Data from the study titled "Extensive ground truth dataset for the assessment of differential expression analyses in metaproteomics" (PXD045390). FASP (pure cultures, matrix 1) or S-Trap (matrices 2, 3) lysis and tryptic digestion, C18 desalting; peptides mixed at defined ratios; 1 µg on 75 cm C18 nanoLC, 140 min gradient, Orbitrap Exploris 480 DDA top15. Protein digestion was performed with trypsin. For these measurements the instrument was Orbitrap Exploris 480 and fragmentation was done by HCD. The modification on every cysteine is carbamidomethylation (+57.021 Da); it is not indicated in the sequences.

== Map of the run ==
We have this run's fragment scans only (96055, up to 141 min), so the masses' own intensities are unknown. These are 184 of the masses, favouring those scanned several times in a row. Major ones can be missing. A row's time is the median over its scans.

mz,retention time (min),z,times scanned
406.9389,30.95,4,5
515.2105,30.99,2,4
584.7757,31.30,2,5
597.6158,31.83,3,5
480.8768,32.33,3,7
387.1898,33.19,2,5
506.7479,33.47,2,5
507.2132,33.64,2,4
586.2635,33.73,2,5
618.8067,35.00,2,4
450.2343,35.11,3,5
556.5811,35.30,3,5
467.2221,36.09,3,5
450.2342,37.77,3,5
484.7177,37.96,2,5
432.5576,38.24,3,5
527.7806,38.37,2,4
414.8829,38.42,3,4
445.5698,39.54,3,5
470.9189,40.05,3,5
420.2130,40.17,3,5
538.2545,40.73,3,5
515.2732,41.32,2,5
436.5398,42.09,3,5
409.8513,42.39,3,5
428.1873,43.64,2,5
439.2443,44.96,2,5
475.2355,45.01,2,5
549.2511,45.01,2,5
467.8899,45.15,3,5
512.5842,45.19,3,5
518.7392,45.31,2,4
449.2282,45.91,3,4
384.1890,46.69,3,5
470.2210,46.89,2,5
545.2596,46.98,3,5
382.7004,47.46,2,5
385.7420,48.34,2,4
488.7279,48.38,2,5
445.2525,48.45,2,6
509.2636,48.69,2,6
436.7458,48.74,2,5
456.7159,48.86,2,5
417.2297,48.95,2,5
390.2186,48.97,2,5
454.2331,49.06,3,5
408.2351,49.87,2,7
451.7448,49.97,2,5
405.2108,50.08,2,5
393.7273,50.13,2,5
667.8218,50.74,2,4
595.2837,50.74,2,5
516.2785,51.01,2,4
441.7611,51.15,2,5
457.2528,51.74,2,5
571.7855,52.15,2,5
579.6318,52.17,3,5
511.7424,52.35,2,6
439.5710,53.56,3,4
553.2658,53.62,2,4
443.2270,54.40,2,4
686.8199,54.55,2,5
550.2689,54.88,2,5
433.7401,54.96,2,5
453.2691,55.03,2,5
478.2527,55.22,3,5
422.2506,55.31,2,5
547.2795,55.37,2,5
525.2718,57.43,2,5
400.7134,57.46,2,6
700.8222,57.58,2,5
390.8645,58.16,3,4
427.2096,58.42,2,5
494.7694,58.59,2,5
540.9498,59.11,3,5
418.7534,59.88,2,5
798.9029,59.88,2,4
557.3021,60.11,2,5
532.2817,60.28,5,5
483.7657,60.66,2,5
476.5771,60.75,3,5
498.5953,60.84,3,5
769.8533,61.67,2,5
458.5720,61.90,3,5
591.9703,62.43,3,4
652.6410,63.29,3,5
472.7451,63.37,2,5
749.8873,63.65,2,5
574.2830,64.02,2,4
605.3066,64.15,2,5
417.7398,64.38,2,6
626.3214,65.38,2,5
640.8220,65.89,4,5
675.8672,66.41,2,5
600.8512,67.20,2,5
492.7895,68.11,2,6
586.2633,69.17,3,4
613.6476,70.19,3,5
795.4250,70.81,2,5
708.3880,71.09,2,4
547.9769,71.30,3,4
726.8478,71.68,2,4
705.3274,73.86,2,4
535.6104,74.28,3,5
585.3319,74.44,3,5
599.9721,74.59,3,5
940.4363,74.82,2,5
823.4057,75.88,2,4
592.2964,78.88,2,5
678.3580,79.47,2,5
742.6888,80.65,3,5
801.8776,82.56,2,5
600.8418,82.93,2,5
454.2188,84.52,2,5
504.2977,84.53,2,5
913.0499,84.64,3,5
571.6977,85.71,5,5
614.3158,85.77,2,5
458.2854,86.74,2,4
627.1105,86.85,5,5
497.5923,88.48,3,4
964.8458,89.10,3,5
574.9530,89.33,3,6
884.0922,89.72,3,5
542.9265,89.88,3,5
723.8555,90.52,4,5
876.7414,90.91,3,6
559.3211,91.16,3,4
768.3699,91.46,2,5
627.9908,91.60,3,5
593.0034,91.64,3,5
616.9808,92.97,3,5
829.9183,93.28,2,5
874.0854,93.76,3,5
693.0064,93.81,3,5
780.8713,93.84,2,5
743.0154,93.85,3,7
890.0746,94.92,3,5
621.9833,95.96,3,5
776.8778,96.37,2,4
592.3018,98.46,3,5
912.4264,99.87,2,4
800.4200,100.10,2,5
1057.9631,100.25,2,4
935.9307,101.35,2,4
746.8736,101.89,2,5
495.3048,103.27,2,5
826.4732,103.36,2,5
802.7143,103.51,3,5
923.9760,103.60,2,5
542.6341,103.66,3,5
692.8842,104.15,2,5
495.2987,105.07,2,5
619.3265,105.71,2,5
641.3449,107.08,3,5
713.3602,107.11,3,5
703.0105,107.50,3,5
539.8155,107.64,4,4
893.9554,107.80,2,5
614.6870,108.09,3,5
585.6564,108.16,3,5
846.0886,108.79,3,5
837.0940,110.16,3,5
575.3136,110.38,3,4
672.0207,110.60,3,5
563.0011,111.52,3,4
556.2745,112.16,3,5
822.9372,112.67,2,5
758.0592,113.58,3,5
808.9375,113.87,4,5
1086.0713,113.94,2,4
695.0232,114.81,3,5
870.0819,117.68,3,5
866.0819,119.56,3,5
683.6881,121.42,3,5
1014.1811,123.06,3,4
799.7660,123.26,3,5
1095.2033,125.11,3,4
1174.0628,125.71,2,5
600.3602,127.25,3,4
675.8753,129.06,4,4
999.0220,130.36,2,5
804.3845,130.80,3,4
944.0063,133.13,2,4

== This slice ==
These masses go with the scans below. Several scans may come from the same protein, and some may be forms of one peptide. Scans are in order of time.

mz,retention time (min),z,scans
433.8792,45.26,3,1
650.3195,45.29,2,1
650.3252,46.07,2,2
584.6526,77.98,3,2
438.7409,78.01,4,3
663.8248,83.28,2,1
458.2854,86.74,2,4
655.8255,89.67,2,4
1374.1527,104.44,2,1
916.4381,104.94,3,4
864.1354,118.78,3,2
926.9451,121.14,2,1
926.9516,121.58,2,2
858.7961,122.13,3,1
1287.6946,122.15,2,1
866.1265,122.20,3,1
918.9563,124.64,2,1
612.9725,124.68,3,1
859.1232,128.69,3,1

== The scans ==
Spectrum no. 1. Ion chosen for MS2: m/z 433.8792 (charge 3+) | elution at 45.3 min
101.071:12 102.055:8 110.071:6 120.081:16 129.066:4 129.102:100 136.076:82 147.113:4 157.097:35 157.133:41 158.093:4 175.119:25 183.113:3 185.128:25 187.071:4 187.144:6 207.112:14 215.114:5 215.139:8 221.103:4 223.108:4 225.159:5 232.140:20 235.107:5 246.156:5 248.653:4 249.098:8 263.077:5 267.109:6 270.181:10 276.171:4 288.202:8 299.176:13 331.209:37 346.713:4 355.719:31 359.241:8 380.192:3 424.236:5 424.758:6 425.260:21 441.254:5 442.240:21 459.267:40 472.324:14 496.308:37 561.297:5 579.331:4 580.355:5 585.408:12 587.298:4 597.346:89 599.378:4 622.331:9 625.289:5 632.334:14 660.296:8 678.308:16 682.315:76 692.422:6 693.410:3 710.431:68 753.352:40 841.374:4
Explained peaks: Q immonium (101.071); E immonium (102.055); F immonium (120.081); Y immonium (136.076); y1-NH3 (158.093); y1 (175.119); y2-NH3 (215.114); b4-NH3^2 (223.108); y2 (232.140); b2 (276.171); y3 (331.209); y4-H2O (441.254); y4-NH3 (442.240); y4 (459.267); y5 (622.331); b6-H2O (660.296); b6 (678.308); b7 (841.374)
Hits:
1) FKADESYQVGR | probable
Protein: Pyruvate carboxylase (RL4638, Q1MAB7, Rhizobium johnstonii)
Probable co-eluting peptide: GVLTAHLR (2+), giving b2 (157.097); b3 (270.181); y2 (288.202); y3 (425.260); y5 (597.346); y6 (710.431)

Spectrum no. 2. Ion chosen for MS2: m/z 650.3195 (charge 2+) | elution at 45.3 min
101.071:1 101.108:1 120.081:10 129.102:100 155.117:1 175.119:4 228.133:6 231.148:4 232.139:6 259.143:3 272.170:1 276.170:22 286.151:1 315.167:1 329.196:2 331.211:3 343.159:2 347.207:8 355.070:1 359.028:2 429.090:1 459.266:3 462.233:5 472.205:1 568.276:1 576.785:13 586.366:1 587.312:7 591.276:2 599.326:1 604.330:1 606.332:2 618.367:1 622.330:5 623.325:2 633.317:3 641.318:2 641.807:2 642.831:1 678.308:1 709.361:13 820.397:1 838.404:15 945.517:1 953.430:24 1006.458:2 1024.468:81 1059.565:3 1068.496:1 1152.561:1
Same neutral mass as scan 1, in a different charge state and at about the same time. Shared peaks include that scan's b2, b6, y1, y2, y3, y4 and y5.
Explained peaks: Q immonium (101.071); K immonium (101.108); F immonium (120.081); y1 (175.119); QV internal (228.133); y2 (232.139); b2-NH3 (259.143); b2 (276.170); KAD internal (315.167); b3-H2O (329.196); y3 (331.211); b3 (347.207); y4 (459.266); b4 (462.233); y10-NH3^2 (568.276); y10^2 (576.785); b5 (591.276); y5 (622.330); precursor-H2O^2 (641.318); precursor-NH3^2 (641.807); b6 (678.308); y6 (709.361); y7-H2O (820.397); y7 (838.404); y8 (953.430); y9-H2O (1006.458); y9 (1024.468); b9 (1068.496); y10 (1152.561)
Hits:
1) FKADESYQVGR | confident
Protein: Pyruvate carboxylase (RL4638, Q1MAB7, Rhizobium johnstonii)

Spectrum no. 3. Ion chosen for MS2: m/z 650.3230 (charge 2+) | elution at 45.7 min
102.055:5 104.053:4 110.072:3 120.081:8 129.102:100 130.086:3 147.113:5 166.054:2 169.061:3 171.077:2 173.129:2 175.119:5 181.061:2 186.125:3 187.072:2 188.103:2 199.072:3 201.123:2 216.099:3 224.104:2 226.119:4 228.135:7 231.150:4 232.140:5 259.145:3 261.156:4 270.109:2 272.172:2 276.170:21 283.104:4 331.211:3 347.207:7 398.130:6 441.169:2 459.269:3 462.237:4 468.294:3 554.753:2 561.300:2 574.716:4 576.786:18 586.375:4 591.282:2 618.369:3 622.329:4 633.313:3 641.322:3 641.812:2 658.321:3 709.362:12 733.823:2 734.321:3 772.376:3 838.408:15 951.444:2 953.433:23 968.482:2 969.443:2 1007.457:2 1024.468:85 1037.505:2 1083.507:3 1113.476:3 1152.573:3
Same precursor as scan 2 and at about the same time. Shared peaks include that scan's y4, y5, y6, y7, y8, y9, y10 and y10^2.
Explained peaks: E immonium (102.055); F immonium (120.081); y1 (175.119); AD internal (187.072); QV internal (228.135); y2 (232.140); b2-NH3 (259.145); b2 (276.170); y3 (331.211); b3 (347.207); y4 (459.269); b4 (462.237); b10-NH3^2 (554.753); y10^2 (576.786); b5 (591.282); y5 (622.329); precursor-H2O^2 (641.322); precursor-NH3^2 (641.812); y6 (709.362); y7 (838.408); y8 (953.433); b8 (969.443); y9-NH3 (1007.457); y9 (1024.468); y10 (1152.573)
Hits:
1) FKADESYQVGR | confident
Protein: Pyruvate carboxylase (RL4638, Q1MAB7, Rhizobium johnstonii)

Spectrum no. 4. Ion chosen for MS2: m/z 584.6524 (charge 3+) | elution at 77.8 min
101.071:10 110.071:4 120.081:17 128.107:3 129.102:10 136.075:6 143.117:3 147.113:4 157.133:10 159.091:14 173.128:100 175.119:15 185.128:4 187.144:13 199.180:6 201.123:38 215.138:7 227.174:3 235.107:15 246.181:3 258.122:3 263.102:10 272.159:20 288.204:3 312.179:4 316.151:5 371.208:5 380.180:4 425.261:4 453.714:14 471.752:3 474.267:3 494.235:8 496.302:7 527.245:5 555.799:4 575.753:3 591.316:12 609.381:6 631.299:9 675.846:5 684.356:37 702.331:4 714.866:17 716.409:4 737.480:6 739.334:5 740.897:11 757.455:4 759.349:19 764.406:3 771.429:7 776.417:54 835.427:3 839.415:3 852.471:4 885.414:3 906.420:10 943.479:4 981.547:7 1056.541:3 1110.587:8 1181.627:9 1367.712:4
Explained peaks: H immonium (110.071); AI-CO internal (157.133); W immonium (159.091); a2 (173.128); y1 (175.119); AI internal (185.128); b2 (201.123); WA internal (258.122); b3 (272.159); y2 (312.179); AIW internal (371.208); y3 (425.261); y4 (496.302); y9^2 (555.799); y10^2 (591.316); y5 (609.381); y11-NH3^2 (675.846); y11^2 (684.356); y6 (737.480); y12^2 (740.897); y13^2 (776.417); y8 (981.547); y9 (1110.587); y10 (1181.627); y11 (1367.712)
Hits:
1) TVAIWAEEDKLALHR | confident
Protein: Pyruvate carboxylase (RL4638, Q1MAB7, Rhizobium johnstonii)
Probable co-eluting peptide: DFFGAHGFDR (2+), giving b2 (263.102); y4 (494.235); y6 (702.331); y7 (759.349); y8 (906.420)

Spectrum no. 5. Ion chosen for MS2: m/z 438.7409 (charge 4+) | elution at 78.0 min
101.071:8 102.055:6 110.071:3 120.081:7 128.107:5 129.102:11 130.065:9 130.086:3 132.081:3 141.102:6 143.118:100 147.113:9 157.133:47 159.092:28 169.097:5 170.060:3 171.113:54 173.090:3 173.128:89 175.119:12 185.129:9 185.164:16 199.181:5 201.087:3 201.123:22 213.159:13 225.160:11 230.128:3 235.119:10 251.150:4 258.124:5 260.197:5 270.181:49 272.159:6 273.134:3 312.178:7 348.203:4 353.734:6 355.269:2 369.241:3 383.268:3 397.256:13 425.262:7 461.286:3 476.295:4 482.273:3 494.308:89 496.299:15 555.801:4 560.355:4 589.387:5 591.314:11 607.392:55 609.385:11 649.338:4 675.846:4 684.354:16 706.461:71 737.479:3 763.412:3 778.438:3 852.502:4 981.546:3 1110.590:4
The same neutral mass as scan 4, in a different charge state and at about the same time. Recurring here: scan 4's y4, y5, y6, y8, y9, y9^2, y10^2 and y11^2.
Explained peaks: E immonium (102.055); H immonium (110.071); W immonium (159.092); a2 (173.128); y1 (175.119); b2 (201.123); b3 (272.159); y2 (312.178); y6^2 (369.241); y3 (425.262); y8-H2O^2 (482.273); y4 (496.299); y9^2 (555.801); y10^2 (591.314); y5 (609.385); y11-NH3^2 (675.846); y11^2 (684.354); y6 (737.479); y7 (852.502); y8 (981.546); y9 (1110.590)
Hits:
1) TVAIWAEEDKLALHR | confident
Protein: Pyruvate carboxylase (RL4638, Q1MAB7, Rhizobium johnstonii)

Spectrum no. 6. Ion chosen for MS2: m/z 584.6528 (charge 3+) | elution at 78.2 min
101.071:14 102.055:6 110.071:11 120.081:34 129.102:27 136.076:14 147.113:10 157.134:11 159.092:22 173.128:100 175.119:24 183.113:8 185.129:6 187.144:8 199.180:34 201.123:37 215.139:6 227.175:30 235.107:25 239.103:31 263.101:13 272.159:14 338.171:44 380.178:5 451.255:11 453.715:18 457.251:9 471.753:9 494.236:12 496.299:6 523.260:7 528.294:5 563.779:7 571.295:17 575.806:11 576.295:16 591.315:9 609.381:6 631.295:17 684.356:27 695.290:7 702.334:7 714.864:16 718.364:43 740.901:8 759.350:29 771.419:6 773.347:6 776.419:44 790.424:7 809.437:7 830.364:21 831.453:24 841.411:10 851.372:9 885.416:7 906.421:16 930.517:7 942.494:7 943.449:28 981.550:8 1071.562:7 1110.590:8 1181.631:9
Same precursor as scan 4 and at about the same time. Shared peaks include scan 4's y5, y8, y9, y10, y10^2, y11^2, y12^2 and y13^2.
Explained peaks: E immonium (102.055); H immonium (110.071); W immonium (159.092); a2 (173.128); y1 (175.119); b2-H2O (183.113); b2 (201.123); b3 (272.159); y4 (496.299); b10-NH3^2 (563.779); y10^2 (591.315); y5 (609.381); y11^2 (684.356); y12^2 (740.901); y13^2 (776.419); y8 (981.550); y9 (1110.590); y10 (1181.631)
Hits:
1) TVAIWAEEDKLALHR | confident
Protein: Pyruvate carboxylase (RL4638, Q1MAB7, Rhizobium johnstonii)
Probable co-eluting peptide: DFFGAHGFDR (2+), giving b2 (263.101); y4 (494.236); y5 (631.295); y6 (702.334); y7 (759.350); y8 (906.421)

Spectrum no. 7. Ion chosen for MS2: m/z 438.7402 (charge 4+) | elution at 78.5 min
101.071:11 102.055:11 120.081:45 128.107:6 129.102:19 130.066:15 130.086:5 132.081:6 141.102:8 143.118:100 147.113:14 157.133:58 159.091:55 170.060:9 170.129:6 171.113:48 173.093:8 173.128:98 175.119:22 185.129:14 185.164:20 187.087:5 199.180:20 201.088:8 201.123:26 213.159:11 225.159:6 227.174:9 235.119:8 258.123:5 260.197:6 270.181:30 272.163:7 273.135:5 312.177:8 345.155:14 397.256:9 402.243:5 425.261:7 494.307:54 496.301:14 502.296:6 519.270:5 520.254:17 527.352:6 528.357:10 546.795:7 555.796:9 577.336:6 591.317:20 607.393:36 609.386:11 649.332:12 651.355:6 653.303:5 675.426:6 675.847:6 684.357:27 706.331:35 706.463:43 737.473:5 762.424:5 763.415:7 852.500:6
The same precursor as scan 5 and at about the same time. Shared peaks include that scan's y3, y4, y5, y6, y7, y9^2, y10^2 and y11^2.
Explained peaks: E immonium (102.055); W immonium (159.091); a2 (173.128); y1 (175.119); b2 (201.123); b3 (272.163); y2 (312.177); y3 (425.261); y4 (496.301); y9-H2O^2 (546.795); y9^2 (555.796); y10^2 (591.317); y5 (609.386); y11-NH3^2 (675.847); y11^2 (684.357); y6 (737.473); y7 (852.500)
Hits:
1) TVAIWAEEDKLALHR | confident
Protein: Pyruvate carboxylase (RL4638, Q1MAB7, Rhizobium johnstonii)

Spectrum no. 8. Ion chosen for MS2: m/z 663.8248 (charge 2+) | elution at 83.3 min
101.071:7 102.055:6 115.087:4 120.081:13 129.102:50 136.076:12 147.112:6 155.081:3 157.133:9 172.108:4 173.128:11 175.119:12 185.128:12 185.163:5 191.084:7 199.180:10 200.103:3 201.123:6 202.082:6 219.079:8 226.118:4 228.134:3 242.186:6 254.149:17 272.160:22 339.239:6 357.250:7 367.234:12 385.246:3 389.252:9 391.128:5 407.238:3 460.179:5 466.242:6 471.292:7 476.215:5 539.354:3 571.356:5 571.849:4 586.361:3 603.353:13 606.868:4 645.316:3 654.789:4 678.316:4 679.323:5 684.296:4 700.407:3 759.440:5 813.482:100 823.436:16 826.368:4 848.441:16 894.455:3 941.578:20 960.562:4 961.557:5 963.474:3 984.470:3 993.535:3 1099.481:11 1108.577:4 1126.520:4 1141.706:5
Explained peaks: y1-H2O (129.102); Y immonium (136.076); y1 (147.112); b2-CH4SO (155.081); a2 (191.084); b2 (219.079); y2-H2O (242.186); b4 (391.128); y3 (407.238); y5-CH4SO (539.354); y5 (603.353); y7-CH4SO (759.440); y7 (823.436); y9 (993.535); y10 (1108.577)
Hits:
1) M(ox)ADGIGYPVM(ox)LK | probable
Protein: Pyruvate carboxylase (RL4638, Q1MAB7, Rhizobium johnstonii)
Probable co-eluting peptide: LASIKPLVDLTR (2+), giving y1 (175.119); b2 (185.128); b3 (272.160); b4 (385.246); y3 (389.252); y7 (813.482); y8 (941.578)

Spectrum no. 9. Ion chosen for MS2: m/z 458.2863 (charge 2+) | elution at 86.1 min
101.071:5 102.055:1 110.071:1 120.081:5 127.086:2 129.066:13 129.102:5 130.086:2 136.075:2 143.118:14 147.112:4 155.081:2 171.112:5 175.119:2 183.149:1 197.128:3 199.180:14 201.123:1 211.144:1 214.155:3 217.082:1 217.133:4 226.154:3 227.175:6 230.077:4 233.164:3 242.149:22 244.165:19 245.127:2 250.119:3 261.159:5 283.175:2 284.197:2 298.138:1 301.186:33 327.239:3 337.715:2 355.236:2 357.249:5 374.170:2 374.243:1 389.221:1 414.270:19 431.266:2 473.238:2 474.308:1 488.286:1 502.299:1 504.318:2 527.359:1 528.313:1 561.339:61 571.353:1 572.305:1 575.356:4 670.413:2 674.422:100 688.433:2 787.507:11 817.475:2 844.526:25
Explained peaks: a2 (101.071); F immonium (120.081); GP-CO internal (127.086); b2 (129.066); y1-H2O (129.102); y1-NH3 (130.086); GI-CO internal (143.118); y1 (147.112); GP internal (155.081); GI internal (171.112); II-CO internal (199.180); a3 (214.155); y2-H2O (226.154); II internal (227.175); IF-CO internal (233.164); b3 (242.149); y2 (244.165); IF internal (261.159); y3-H2O (283.175); GII internal (284.197); y3 (301.186); a4 (327.239); y6^2 (337.715); b4 (355.236); IIF internal (374.243); y4 (414.270); GIIF internal (431.266); a5 (474.308); b5 (502.299); y5 (561.339); y6 (674.422); y7 (787.507); y8 (844.526)
Hits:
1) AGIIFIGPK | confident
Protein: Pyruvate carboxylase (RL4638, Q1MAB7, Rhizobium johnstonii)

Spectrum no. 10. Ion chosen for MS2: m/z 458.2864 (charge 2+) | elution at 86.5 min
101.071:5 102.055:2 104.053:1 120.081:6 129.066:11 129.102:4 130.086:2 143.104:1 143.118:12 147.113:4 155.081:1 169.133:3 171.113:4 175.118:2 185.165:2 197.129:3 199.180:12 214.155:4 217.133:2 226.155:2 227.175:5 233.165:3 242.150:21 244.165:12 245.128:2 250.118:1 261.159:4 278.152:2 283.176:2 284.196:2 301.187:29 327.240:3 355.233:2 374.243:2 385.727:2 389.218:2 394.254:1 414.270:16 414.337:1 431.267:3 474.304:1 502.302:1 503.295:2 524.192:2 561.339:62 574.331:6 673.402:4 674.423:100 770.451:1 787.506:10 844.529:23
The same precursor as scan 9 and at about the same time. The peaks in common include that scan's y1, y2, y3, y4, y5, y6, y7 and y8.
Explained peaks: a2 (101.071); F immonium (120.081); b2 (129.066); y1-H2O (129.102); y1-NH3 (130.086); GI-CO internal (143.118); y1 (147.113); GP internal (155.081); GI internal (171.113); II-CO internal (199.180); a3 (214.155); y2-H2O (226.155); II internal (227.175); IF-CO internal (233.165); b3 (242.150); y2 (244.165); IF internal (261.159); y3-H2O (283.176); GII internal (284.196); y3 (301.187); a4 (327.240); b4 (355.233); IIF internal (374.243); y7^2 (394.254); y4 (414.270); GIIF internal (431.267); a5 (474.304); b5 (502.302); y5 (561.339); y6 (674.423); y7 (787.506); y8 (844.529)
Hits:
1) AGIIFIGPK | confident
Protein: Pyruvate carboxylase (RL4638, Q1MAB7, Rhizobium johnstonii)

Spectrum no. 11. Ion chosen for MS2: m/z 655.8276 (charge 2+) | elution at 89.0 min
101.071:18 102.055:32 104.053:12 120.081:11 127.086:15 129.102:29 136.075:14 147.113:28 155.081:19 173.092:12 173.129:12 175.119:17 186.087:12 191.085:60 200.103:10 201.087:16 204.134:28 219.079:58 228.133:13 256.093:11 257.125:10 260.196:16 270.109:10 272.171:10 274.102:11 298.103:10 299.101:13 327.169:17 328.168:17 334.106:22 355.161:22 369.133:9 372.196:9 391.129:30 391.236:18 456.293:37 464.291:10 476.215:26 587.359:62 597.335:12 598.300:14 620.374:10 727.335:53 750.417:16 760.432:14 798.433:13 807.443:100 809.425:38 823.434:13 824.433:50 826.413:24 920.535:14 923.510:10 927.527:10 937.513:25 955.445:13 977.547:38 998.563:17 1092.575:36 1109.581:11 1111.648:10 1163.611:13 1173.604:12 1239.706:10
Compared with scan 8, the neutral mass is about 15.99 Da lighter. Shared peaks include scan 8's b2, b4 and y1. Moved by the same mass: scan 8's y3 to 391.236, y5 to 587.359, y7 to 807.443, y9 to 977.547, y10 to 1092.575.
Explained peaks: M immonium (104.053); y1-H2O (129.102); Y immonium (136.075); y1 (147.113); b2-CH4SO (155.081); a2 (191.085); b2 (219.079); GIG internal (228.133); y2 (260.196); b3-CH4SO (270.109); PVM internal (328.168); b3 (334.106); b4 (391.129); y3 (391.236); y5 (587.359); y6 (750.417); y7 (807.443); y8 (920.535); y9 (977.547); y10 (1092.575); y11 (1163.611)
Hits:
1) M(ox)ADGIGYPVMLK | confident
Protein: Pyruvate carboxylase (RL4638, Q1MAB7, Rhizobium johnstonii)
Probable co-eluting peptide: NRTPEEVEAANAVQLADLKDPIAR (4+), giving y1 (175.119); b3 (372.196); y4 (456.293); b6 (727.335); y8 (927.527); b8 (955.445); y9 (998.563); y10 (1111.648); y11 (1239.706)

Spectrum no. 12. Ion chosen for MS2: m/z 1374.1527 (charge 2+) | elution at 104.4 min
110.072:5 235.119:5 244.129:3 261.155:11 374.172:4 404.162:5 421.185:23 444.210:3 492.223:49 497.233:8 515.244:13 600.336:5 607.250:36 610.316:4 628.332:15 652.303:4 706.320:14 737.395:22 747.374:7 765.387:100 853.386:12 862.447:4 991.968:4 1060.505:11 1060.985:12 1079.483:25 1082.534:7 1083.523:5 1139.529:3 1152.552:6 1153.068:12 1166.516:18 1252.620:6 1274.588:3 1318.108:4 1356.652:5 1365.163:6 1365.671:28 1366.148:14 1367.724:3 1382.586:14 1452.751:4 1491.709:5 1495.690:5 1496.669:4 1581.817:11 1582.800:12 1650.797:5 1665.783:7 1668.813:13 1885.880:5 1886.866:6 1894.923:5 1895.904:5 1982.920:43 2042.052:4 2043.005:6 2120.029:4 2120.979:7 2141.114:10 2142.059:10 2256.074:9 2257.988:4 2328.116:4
Explained peaks: H immonium (110.072); HP internal (235.119); y2-NH3 (244.129); y2 (261.155); PEF internal (374.172); y3-NH3 (404.162); y3 (421.185); b5 (444.210); y4 (492.223); b6-H2O (497.233); b6 (515.244); a7 (600.336); y5 (607.250); b7-H2O (610.316); b7 (628.332); y6 (706.320); a8 (737.395); b8-H2O (747.374); b8 (765.387); y7 (853.386); b9 (862.447); y18^2 (991.968); y19^2 (1060.505); y9 (1079.483); b11 (1082.534); b12 (1139.529); y21^2 (1152.552); y10 (1166.516); b13 (1252.620); precursor-H2O^2 (1365.163); y12 (1382.586); b15 (1452.751); y13 (1495.690); b16 (1581.817); b17-H2O (1650.797); y15 (1665.783); b17 (1668.813); y17 (1885.880); b19 (1894.923); y18 (1982.920); b22 (2256.074)
Hits:
1) LSGADAIHPGYGLLSESPEFVDACNK | confident
Protein: Pyruvate carboxylase (RL4638, Q1MAB7, Rhizobium johnstonii)

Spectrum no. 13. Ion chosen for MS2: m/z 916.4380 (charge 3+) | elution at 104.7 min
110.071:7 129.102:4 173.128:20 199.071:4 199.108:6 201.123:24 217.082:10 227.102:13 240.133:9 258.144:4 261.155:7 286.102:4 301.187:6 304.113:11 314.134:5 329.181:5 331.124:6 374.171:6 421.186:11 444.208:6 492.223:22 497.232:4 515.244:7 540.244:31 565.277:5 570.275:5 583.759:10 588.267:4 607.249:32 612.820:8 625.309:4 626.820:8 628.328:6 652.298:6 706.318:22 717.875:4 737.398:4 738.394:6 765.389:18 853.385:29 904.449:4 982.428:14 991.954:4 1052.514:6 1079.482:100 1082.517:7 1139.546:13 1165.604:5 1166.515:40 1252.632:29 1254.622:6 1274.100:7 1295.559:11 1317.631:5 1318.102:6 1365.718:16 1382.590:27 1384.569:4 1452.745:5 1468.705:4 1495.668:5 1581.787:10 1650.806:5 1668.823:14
The same neutral mass as scan 12, in a different charge state and at about the same time. Shared peaks include that scan's y5, y6, y7, y9, y10, y12, y13 and y18^2.
Explained peaks: H immonium (110.071); y1-H2O (129.102); a2 (173.128); SE-H2O internal (199.071); PE-CO internal (199.108); b2 (201.123); SE internal (217.082); PE internal (227.102); b3-H2O (240.133); b3 (258.144); y2 (261.155); SES-H2O internal (286.102); a4 (301.187); SES internal (304.113); ESP internal (314.134); b4 (329.181); SGAD internal (331.124); PEF internal (374.171); y3 (421.186); b5 (444.208); y4 (492.223); b6-H2O (497.232); b6 (515.244); y9^2 (540.244); b12^2 (570.275); y10^2 (583.759); PEFVD internal (588.267); y5 (607.249); b13^2 (626.820); b7 (628.328); y6 (706.318); b15-H2O^2 (717.875); a8 (737.398); b8 (765.389); y7 (853.385); y8 (982.428); y18^2 (991.954); y9 (1079.482); b11 (1082.517); b12 (1139.546); y10 (1166.515); b13 (1252.632); y24^2 (1274.100); y11 (1295.559); b14 (1365.718); y12 (1382.590); b15 (1452.745); y13 (1495.668); b16 (1581.787); b17-H2O (1650.806); b17 (1668.823)
Hits:
1) LSGADAIHPGYGLLSESPEFVDACNK | confident
Protein: Pyruvate carboxylase (RL4638, Q1MAB7, Rhizobium johnstonii)

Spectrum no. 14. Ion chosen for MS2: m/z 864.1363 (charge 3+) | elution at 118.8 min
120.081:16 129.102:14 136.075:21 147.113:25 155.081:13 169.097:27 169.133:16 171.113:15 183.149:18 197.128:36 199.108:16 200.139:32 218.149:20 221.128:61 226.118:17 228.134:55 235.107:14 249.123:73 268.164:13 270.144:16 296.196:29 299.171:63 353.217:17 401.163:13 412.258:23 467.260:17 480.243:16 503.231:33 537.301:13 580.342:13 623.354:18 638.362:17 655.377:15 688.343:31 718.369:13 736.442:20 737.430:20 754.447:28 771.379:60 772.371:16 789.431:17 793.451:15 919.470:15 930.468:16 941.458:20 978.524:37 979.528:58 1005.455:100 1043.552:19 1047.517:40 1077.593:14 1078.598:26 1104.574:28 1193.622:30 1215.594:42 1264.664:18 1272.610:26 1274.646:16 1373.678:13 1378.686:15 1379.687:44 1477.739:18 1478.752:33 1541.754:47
Explained peaks: y1-H2O (129.102); y1 (147.113); a2 (200.139); y2 (218.149); b2 (228.134); VPA internal (268.164); PAT internal (270.144); VPV internal (296.196); b3 (299.171); VGVP internal (353.217); b4 (412.258); y9^2 (503.231); PATGPL internal (537.301); b6-H2O (580.342); b7 (655.377); b8-H2O (736.442); b8 (754.447); y15^2 (771.379); y9-CH4SO (941.458); y9 (1005.455); y11 (1215.594); y12 (1272.610); y15 (1541.754)
Hits:
1) NLAISVGVPVVPATGPLPEDM(ox)AEVAK | probable
Protein: Pyruvate carboxylase (RL4638, Q1MAB7, Rhizobium johnstonii)

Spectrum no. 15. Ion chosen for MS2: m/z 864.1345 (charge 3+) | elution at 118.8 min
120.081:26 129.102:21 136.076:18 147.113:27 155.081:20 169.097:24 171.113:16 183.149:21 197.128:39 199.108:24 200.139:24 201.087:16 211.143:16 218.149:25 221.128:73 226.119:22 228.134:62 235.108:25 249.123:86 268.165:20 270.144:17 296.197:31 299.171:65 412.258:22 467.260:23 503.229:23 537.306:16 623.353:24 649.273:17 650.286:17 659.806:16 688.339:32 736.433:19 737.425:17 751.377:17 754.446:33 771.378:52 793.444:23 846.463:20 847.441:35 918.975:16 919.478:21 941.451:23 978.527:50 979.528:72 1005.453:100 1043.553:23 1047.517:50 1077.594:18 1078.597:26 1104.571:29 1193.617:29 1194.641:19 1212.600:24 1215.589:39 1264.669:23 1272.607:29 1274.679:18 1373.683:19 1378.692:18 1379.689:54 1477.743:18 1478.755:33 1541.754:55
The same precursor as scan 14 and at about the same time. The peaks in common include that scan's y1, y2, y9, y9^2, y11, y12, y15 and y15^2.
Explained peaks: y1-H2O (129.102); y1 (147.113); a2 (200.139); y2 (218.149); b2 (228.134); VPA internal (268.165); PAT internal (270.144); VPV internal (296.197); b3 (299.171); b4 (412.258); y9^2 (503.229); PATGPL internal (537.306); b8-H2O (736.433); b8-NH3 (737.425); b8 (754.446); y15^2 (771.378); y18^2 (918.975); y18^2 iso1 (919.478); y9-CH4SO (941.451); y9 (1005.453); y11 (1215.589); y12 (1272.607); y15-CH4SO (1477.743); y15 (1541.754)
Hits:
1) NLAISVGVPVVPATGPLPEDM(ox)AEVAK | probable
Protein: Pyruvate carboxylase (RL4638, Q1MAB7, Rhizobium johnstonii)

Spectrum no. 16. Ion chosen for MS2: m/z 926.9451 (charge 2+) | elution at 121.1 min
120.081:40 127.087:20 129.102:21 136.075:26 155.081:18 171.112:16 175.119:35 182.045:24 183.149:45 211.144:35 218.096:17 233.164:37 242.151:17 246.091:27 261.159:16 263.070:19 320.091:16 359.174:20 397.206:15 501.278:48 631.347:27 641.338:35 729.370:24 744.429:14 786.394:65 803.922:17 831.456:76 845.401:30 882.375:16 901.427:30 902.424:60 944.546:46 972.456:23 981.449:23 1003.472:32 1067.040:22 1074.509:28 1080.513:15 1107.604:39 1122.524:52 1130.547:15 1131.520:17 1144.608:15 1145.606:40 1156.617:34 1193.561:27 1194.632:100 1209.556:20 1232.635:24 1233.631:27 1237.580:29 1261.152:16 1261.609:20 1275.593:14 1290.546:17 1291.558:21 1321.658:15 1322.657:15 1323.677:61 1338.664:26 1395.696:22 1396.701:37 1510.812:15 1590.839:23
Explained peaks: Y immonium (136.075); y1 (175.119); b2 (263.070); b3 (320.091); GPIE internal (397.206); y5 (631.347); y6 (744.429); y7 (831.456); y8 (944.546); y9 (1107.604); y10 (1194.632); y11 (1323.677); y14 (1590.839)
Hits:
1) DM(ox)GPIESYLSIEEVVR | possible
2) DM(ox)GPIESYLSIDEVIR | possible
Different peptides fit this precursor.
Probable co-eluting peptide: NMITGAAQMDGAILVCSAADGPMPQTR (3+), giving b2 (246.091); b3 (359.174); y4 (501.278); y6 (729.370); y7 (786.394); y9 (972.456)

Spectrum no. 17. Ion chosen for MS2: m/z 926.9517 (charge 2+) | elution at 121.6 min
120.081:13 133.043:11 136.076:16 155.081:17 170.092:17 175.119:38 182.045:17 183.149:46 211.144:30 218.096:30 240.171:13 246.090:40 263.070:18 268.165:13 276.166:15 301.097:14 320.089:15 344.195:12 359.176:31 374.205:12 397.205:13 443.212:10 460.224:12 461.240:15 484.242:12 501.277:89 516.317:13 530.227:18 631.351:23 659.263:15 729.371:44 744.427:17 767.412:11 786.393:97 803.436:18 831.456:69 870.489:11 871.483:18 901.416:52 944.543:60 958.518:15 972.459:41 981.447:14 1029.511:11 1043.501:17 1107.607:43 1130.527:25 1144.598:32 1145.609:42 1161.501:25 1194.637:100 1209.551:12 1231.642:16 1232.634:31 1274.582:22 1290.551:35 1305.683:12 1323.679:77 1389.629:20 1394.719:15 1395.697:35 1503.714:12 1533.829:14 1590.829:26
Explained peaks: Y immonium (136.076); y1 (175.119); b2 (263.070); GPI internal (268.165); b3 (320.089); y4 (516.317); b5 (530.227); b6 (659.263); y6 (744.427); y13^2 (767.412); y7 (831.456); y8 (944.543); y9 (1107.607); y10 (1194.637); y11-H2O (1305.683); y11 (1323.679); y13 (1533.829); y14 (1590.829)
Hits:
1) DM(ox)GPIESYLSIDEVIR | probable
2) DM(ox)GPIESYLSIEEVVR | unlikely
Different peptides fit this precursor.
Protein: Pyruvate carboxylase (RL4638, Q1MAB7, Rhizobium johnstonii)
Probable co-eluting peptide: NMITGAAQMDGAILVCSAADGPMPQTR (3+), giving b2 (246.090); y2 (276.166); b3 (359.176); b4 (460.224); y4 (501.277); y6 (729.371); y7 (786.393); y8 (901.416); y9 (972.459); y10 (1043.501); y11 (1130.527); b12 (1161.501); b13 (1274.582); y12 (1290.551); y13 (1389.629)

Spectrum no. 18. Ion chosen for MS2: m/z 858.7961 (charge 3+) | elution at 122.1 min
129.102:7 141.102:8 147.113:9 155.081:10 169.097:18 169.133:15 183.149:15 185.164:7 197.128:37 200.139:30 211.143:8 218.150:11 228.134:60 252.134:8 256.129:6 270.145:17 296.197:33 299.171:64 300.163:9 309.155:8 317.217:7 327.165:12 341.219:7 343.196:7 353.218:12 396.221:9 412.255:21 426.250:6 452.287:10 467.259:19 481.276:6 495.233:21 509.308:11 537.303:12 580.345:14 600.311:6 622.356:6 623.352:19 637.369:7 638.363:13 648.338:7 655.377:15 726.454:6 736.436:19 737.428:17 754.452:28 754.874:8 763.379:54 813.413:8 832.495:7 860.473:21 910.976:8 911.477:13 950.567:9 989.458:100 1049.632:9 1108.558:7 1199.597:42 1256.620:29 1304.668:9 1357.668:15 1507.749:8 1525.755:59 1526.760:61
Relative to scan 15, the neutral mass is about 16.02 Da lighter. The peaks in common include that scan's b2, b3, b4, b8, y1 and y2. Shifted by that mass, divided by the ion's charge: scan 15's y9 to 989.458, y9^2 to 495.233, y11 to 1199.597, y12 to 1256.620, y15 to 1525.755.
Explained peaks: y1-H2O (129.102); PA-CO internal (141.102); y1 (147.113); GP internal (155.081); PA internal (169.097); VP-CO internal (169.133); PL-CO internal (183.149); VP internal (197.128); a2 (200.139); PL internal (211.143); y2 (218.150); b2 (228.134); PAT-H2O internal (252.134); TGP internal (256.129); PAT internal (270.145); VPV internal (296.197); b3 (299.171); y3 (317.217); PATG internal (327.165); SVGV internal (343.196); VGVP internal (353.218); b4 (412.255); b5-H2O (481.276); y9^2 (495.233); PATGPL internal (537.303); b6-H2O (580.345); b7-H2O (637.369); y6 (648.338); b7 (655.377); a8 (726.454); b8-H2O (736.436); b8 (754.452); y15-NH3^2 (754.874); y18^2 (910.976); y18^2 iso1 (911.477); b10 (950.567); y9 (989.458); b11 (1049.632); y11 (1199.597); y12 (1256.620); y13 (1357.668); y15-H2O (1507.749); y15 (1525.755); y15 iso1 (1526.760)
Hits:
1) NLAISVGVPVVPATGPLPEDMAEVAK | confident
Protein: Pyruvate carboxylase (RL4638, Q1MAB7, Rhizobium johnstonii)

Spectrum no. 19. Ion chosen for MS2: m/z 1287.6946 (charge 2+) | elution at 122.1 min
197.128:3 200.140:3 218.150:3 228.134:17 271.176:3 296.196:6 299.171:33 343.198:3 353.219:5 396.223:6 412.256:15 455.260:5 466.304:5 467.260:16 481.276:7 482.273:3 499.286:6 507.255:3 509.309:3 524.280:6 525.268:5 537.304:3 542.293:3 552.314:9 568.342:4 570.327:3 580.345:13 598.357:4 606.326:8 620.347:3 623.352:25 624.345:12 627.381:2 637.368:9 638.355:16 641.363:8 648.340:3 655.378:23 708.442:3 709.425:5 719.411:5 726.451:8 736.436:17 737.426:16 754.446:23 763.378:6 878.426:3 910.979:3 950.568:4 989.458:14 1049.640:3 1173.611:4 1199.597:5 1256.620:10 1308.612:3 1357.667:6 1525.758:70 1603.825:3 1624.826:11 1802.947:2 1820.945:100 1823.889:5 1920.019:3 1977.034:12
Same neutral mass as scan 18, in a different charge state and at about the same time. The peaks in common include that scan's y2, y6, y9, y11, y12, y13, y15 and y18^2.
Explained peaks: VP internal (197.128); a2 (200.140); y2 (218.150); b2 (228.134); a3 (271.176); VPV internal (296.196); b3 (299.171); SVGV internal (343.198); VGVP internal (353.219); b4 (412.256); b5-H2O (481.276); b5 (499.286); PATGPL internal (537.304); b6-H2O (580.345); b6 (598.357); a7 (627.381); b7-H2O (637.368); b7-NH3 (638.355); y6 (648.340); b7 (655.378); a8 (726.451); b8-H2O (736.436); b8-NH3 (737.426); b8 (754.446); y18^2 (910.979); b10 (950.568); y9 (989.458); b11 (1049.640); y11 (1199.597); y12 (1256.620); y13 (1357.667); y15 (1525.758); y16 (1624.826); y18-H2O (1802.947); y18 (1820.945); y19 (1920.019); y20 (1977.034)
Hits:
1) NLAISVGVPVVPATGPLPEDMAEVAK | confident
Protein: Pyruvate carboxylase (RL4638, Q1MAB7, Rhizobium johnstonii)

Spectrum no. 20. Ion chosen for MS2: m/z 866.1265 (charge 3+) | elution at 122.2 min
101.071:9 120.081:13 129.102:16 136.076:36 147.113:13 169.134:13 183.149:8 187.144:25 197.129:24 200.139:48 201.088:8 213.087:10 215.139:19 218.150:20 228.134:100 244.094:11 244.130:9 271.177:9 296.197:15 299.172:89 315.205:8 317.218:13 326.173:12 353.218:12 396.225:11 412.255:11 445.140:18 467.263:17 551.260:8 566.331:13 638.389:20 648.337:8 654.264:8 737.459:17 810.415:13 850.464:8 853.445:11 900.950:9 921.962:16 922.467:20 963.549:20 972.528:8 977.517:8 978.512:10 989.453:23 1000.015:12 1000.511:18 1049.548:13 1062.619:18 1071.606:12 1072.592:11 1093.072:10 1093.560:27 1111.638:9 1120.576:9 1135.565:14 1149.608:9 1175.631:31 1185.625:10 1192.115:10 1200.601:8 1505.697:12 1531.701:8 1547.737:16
Explained peaks: y1-H2O (129.102); y1 (147.113); a2 (200.139); y2 (218.150); b2 (228.134); SVG internal (244.130); a3 (271.177); VPV internal (296.197); b3 (299.172); y3 (317.218); VGVP internal (353.218); b4 (412.255); y6 (648.337); y18^2 (921.962); y18^2 iso1 (922.467); y20^2 (1000.015); y20^2 iso1 (1000.511); y21^2 (1049.548); y22^2 (1093.072); y23^2 (1149.608); y15 (1547.737)
Hits:
1) NLAISVGVPVVPATGPLPEDMAEVAK with a sodium ion in place of a proton (+21.982 Da) (unlocalised) | possible
Protein: Pyruvate carboxylase (RL4638, Q1MAB7, Rhizobium johnstonii), if the peptide is right

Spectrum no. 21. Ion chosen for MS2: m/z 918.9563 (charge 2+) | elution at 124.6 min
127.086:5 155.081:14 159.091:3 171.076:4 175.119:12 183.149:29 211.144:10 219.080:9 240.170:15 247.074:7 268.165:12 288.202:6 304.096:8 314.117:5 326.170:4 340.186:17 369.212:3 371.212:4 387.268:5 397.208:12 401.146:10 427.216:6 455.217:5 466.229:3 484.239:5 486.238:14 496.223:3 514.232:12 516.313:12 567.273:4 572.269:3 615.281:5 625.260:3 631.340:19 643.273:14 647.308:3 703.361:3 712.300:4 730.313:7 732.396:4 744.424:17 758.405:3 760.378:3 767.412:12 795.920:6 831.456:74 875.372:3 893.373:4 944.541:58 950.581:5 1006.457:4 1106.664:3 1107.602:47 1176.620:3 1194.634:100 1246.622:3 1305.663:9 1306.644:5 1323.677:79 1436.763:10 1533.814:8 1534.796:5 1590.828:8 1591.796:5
Relative to scan 17, this peptide measures about 15.99 Da lighter. Shared peaks include scan 17's y7, y8, y9, y10, y11, y13, y13^2 and y14. Moved by the same mass: that scan's b2 to 247.074, b3 to 304.096, b5 to 514.232, b6 to 643.273.
Explained peaks: GP-CO internal (127.086); GP internal (155.081); y1 (175.119); PI-CO internal (183.149); PI internal (211.144); a2 (219.080); b2 (247.074); GPI internal (268.165); y2 (288.202); b3 (304.096); PIE internal (340.186); y3 (387.268); GPIE internal (397.208); b4 (401.146); PIES internal (427.216); a5 (486.238); b5-H2O (496.223); b5 (514.232); y4 (516.313); a6 (615.281); b6-H2O (625.260); y5 (631.340); b6 (643.273); PIESYL internal (703.361); b7-H2O (712.300); b7 (730.313); y6 (744.424); y13-H2O^2 (758.405); y13^2 (767.412); y14^2 (795.920); y7 (831.456); b8 (893.373); y8 (944.541); b9 (1006.457); y9 (1107.602); y10-H2O (1176.620); y10 (1194.634); y11-H2O (1305.663); y11-NH3 (1306.644); y11 (1323.677); y12 (1436.763); y13 (1533.814); y14 (1590.828)
Hits:
1) DMGPIESYLSIDEVIR | confident
Protein: Pyruvate carboxylase (RL4638, Q1MAB7, Rhizobium johnstonii)

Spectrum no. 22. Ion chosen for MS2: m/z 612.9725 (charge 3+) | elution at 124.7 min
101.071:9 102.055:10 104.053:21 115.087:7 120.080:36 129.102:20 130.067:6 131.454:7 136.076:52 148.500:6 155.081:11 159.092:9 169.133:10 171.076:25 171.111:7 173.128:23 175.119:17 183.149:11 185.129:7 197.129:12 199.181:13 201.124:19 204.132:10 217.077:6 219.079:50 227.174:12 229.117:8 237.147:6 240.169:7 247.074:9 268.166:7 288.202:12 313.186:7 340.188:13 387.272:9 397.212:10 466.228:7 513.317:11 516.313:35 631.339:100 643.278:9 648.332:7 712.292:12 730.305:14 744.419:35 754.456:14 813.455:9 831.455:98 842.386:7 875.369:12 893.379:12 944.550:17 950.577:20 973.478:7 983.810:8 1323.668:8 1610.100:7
Same neutral mass as scan 21, in a different charge state and at about the same time. The peaks in common include that scan's y1, y2, y3, y4, y5, y6, y7 and y11.
Explained peaks: E immonium (102.055); M immonium (104.053); Y immonium (136.076); GP internal (155.081); LS-CO internal (173.128); y1 (175.119); LS internal (201.124); a2 (219.079); ID internal (229.117); b2 (247.074); GPI internal (268.166); y2 (288.202); PIE internal (340.188); y3 (387.272); y4 (516.313); y5 (631.339); b6 (643.278); b7-H2O (712.292); b7 (730.305); y6 (744.419); y7 (831.455); y11 (1323.668)
Hits:
1) DMGPIESYLSIDEVIR | confident
Protein: Pyruvate carboxylase (RL4638, Q1MAB7, Rhizobium johnstonii)

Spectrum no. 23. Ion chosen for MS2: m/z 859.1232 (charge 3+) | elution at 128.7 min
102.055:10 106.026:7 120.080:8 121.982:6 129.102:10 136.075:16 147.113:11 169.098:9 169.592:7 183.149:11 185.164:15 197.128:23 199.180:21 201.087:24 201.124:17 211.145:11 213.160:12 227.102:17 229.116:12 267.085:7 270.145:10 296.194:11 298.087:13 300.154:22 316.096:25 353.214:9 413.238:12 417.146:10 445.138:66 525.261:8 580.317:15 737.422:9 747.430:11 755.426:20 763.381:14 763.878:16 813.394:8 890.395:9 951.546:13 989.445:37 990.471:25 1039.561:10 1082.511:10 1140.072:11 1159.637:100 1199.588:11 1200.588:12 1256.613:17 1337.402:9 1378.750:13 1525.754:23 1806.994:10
Against scan 19, the neutral mass is about 0.97 Da heavier. Recurring here: scan 19's y9, y11, y12 and y15. Shifted by that mass: that scan's b4 to 413.238, b8 to 755.426, b10 to 951.546.
Explained peaks: E immonium (102.055); y1-H2O (129.102); y1 (147.113); a2 (201.124); b2 (229.116); PAT internal (270.145); VPV internal (296.194); b3 (300.154); VGVP internal (353.214); b4 (413.238); b8-H2O (737.422); b8 (755.426); y15^2 (763.381); y15^2 iso1 (763.878); b10 (951.546); y9 (989.445); y11 (1199.588); y11 iso1 (1200.588); y12 (1256.613); y15 (1525.754)
Hits:
1) N(deam)LAISVGVPVVPATGPLPEDMAEVAK | probable
Protein: Pyruvate carboxylase (RL4638, Q1MAB7, Rhizobium johnstonii)

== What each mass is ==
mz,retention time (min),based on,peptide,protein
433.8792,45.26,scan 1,FKADESYQVGR,Pyruvate carboxylase (Q1MAB7)
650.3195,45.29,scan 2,FKADESYQVGR,Pyruvate carboxylase (Q1MAB7)
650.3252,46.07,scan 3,FKADESYQVGR,Pyruvate carboxylase (Q1MAB7)
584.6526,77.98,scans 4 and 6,TVAIWAEEDKLALHR,Pyruvate carboxylase (Q1MAB7)
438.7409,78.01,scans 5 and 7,TVAIWAEEDKLALHR,Pyruvate carboxylase (Q1MAB7)
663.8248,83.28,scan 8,M(ox)ADGIGYPVM(ox)LK,Pyruvate carboxylase (Q1MAB7)
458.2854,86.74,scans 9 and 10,AGIIFIGPK,Pyruvate carboxylase (Q1MAB7)
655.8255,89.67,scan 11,M(ox)ADGIGYPVMLK,Pyruvate carboxylase (Q1MAB7)
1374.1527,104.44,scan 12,LSGADAIHPGYGLLSESPEFVDACNK,Pyruvate carboxylase (Q1MAB7)
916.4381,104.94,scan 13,LSGADAIHPGYGLLSESPEFVDACNK,Pyruvate carboxylase (Q1MAB7)
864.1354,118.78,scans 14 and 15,NLAISVGVPVVPATGPLPEDM(ox)AEVAK,Pyruvate carboxylase (Q1MAB7)
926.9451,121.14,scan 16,DM(ox)GPIESYLSIEEVVR (only a guess),-
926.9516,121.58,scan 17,DM(ox)GPIESYLSIDEVIR,Pyruvate carboxylase (Q1MAB7)
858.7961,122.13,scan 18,NLAISVGVPVVPATGPLPEDMAEVAK,Pyruvate carboxylase (Q1MAB7)
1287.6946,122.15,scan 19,NLAISVGVPVVPATGPLPEDMAEVAK,Pyruvate carboxylase (Q1MAB7)
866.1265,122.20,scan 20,"NLAISVGVPVVPATGPLPEDMAEVAK plus a sodium ion in place of a proton (+21.982 Da), site not determined (only a guess)","Pyruvate carboxylase (Q1MAB7), if the peptide is right"
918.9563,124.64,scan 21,DMGPIESYLSIDEVIR,Pyruvate carboxylase (Q1MAB7)
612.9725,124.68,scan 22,DMGPIESYLSIDEVIR,Pyruvate carboxylase (Q1MAB7)
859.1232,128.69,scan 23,N(deam)LAISVGVPVVPATGPLPEDMAEVAK,Pyruvate carboxylase (Q1MAB7)

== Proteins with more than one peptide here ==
- Scans 1, 2, 3, 4, 5, 6, 7, 8, 9, 10, 11, 12, 13, 14, 15, 17, 18, 19, 21, 22 and 23: 7 peptides of Pyruvate carboxylase (RL4638, Q1MAB7, Rhizobium johnstonii). These scans cover residues 29-54, 61-76, 80-114 and 129-166 of its 1154 residues. Scan 20 may belong here too.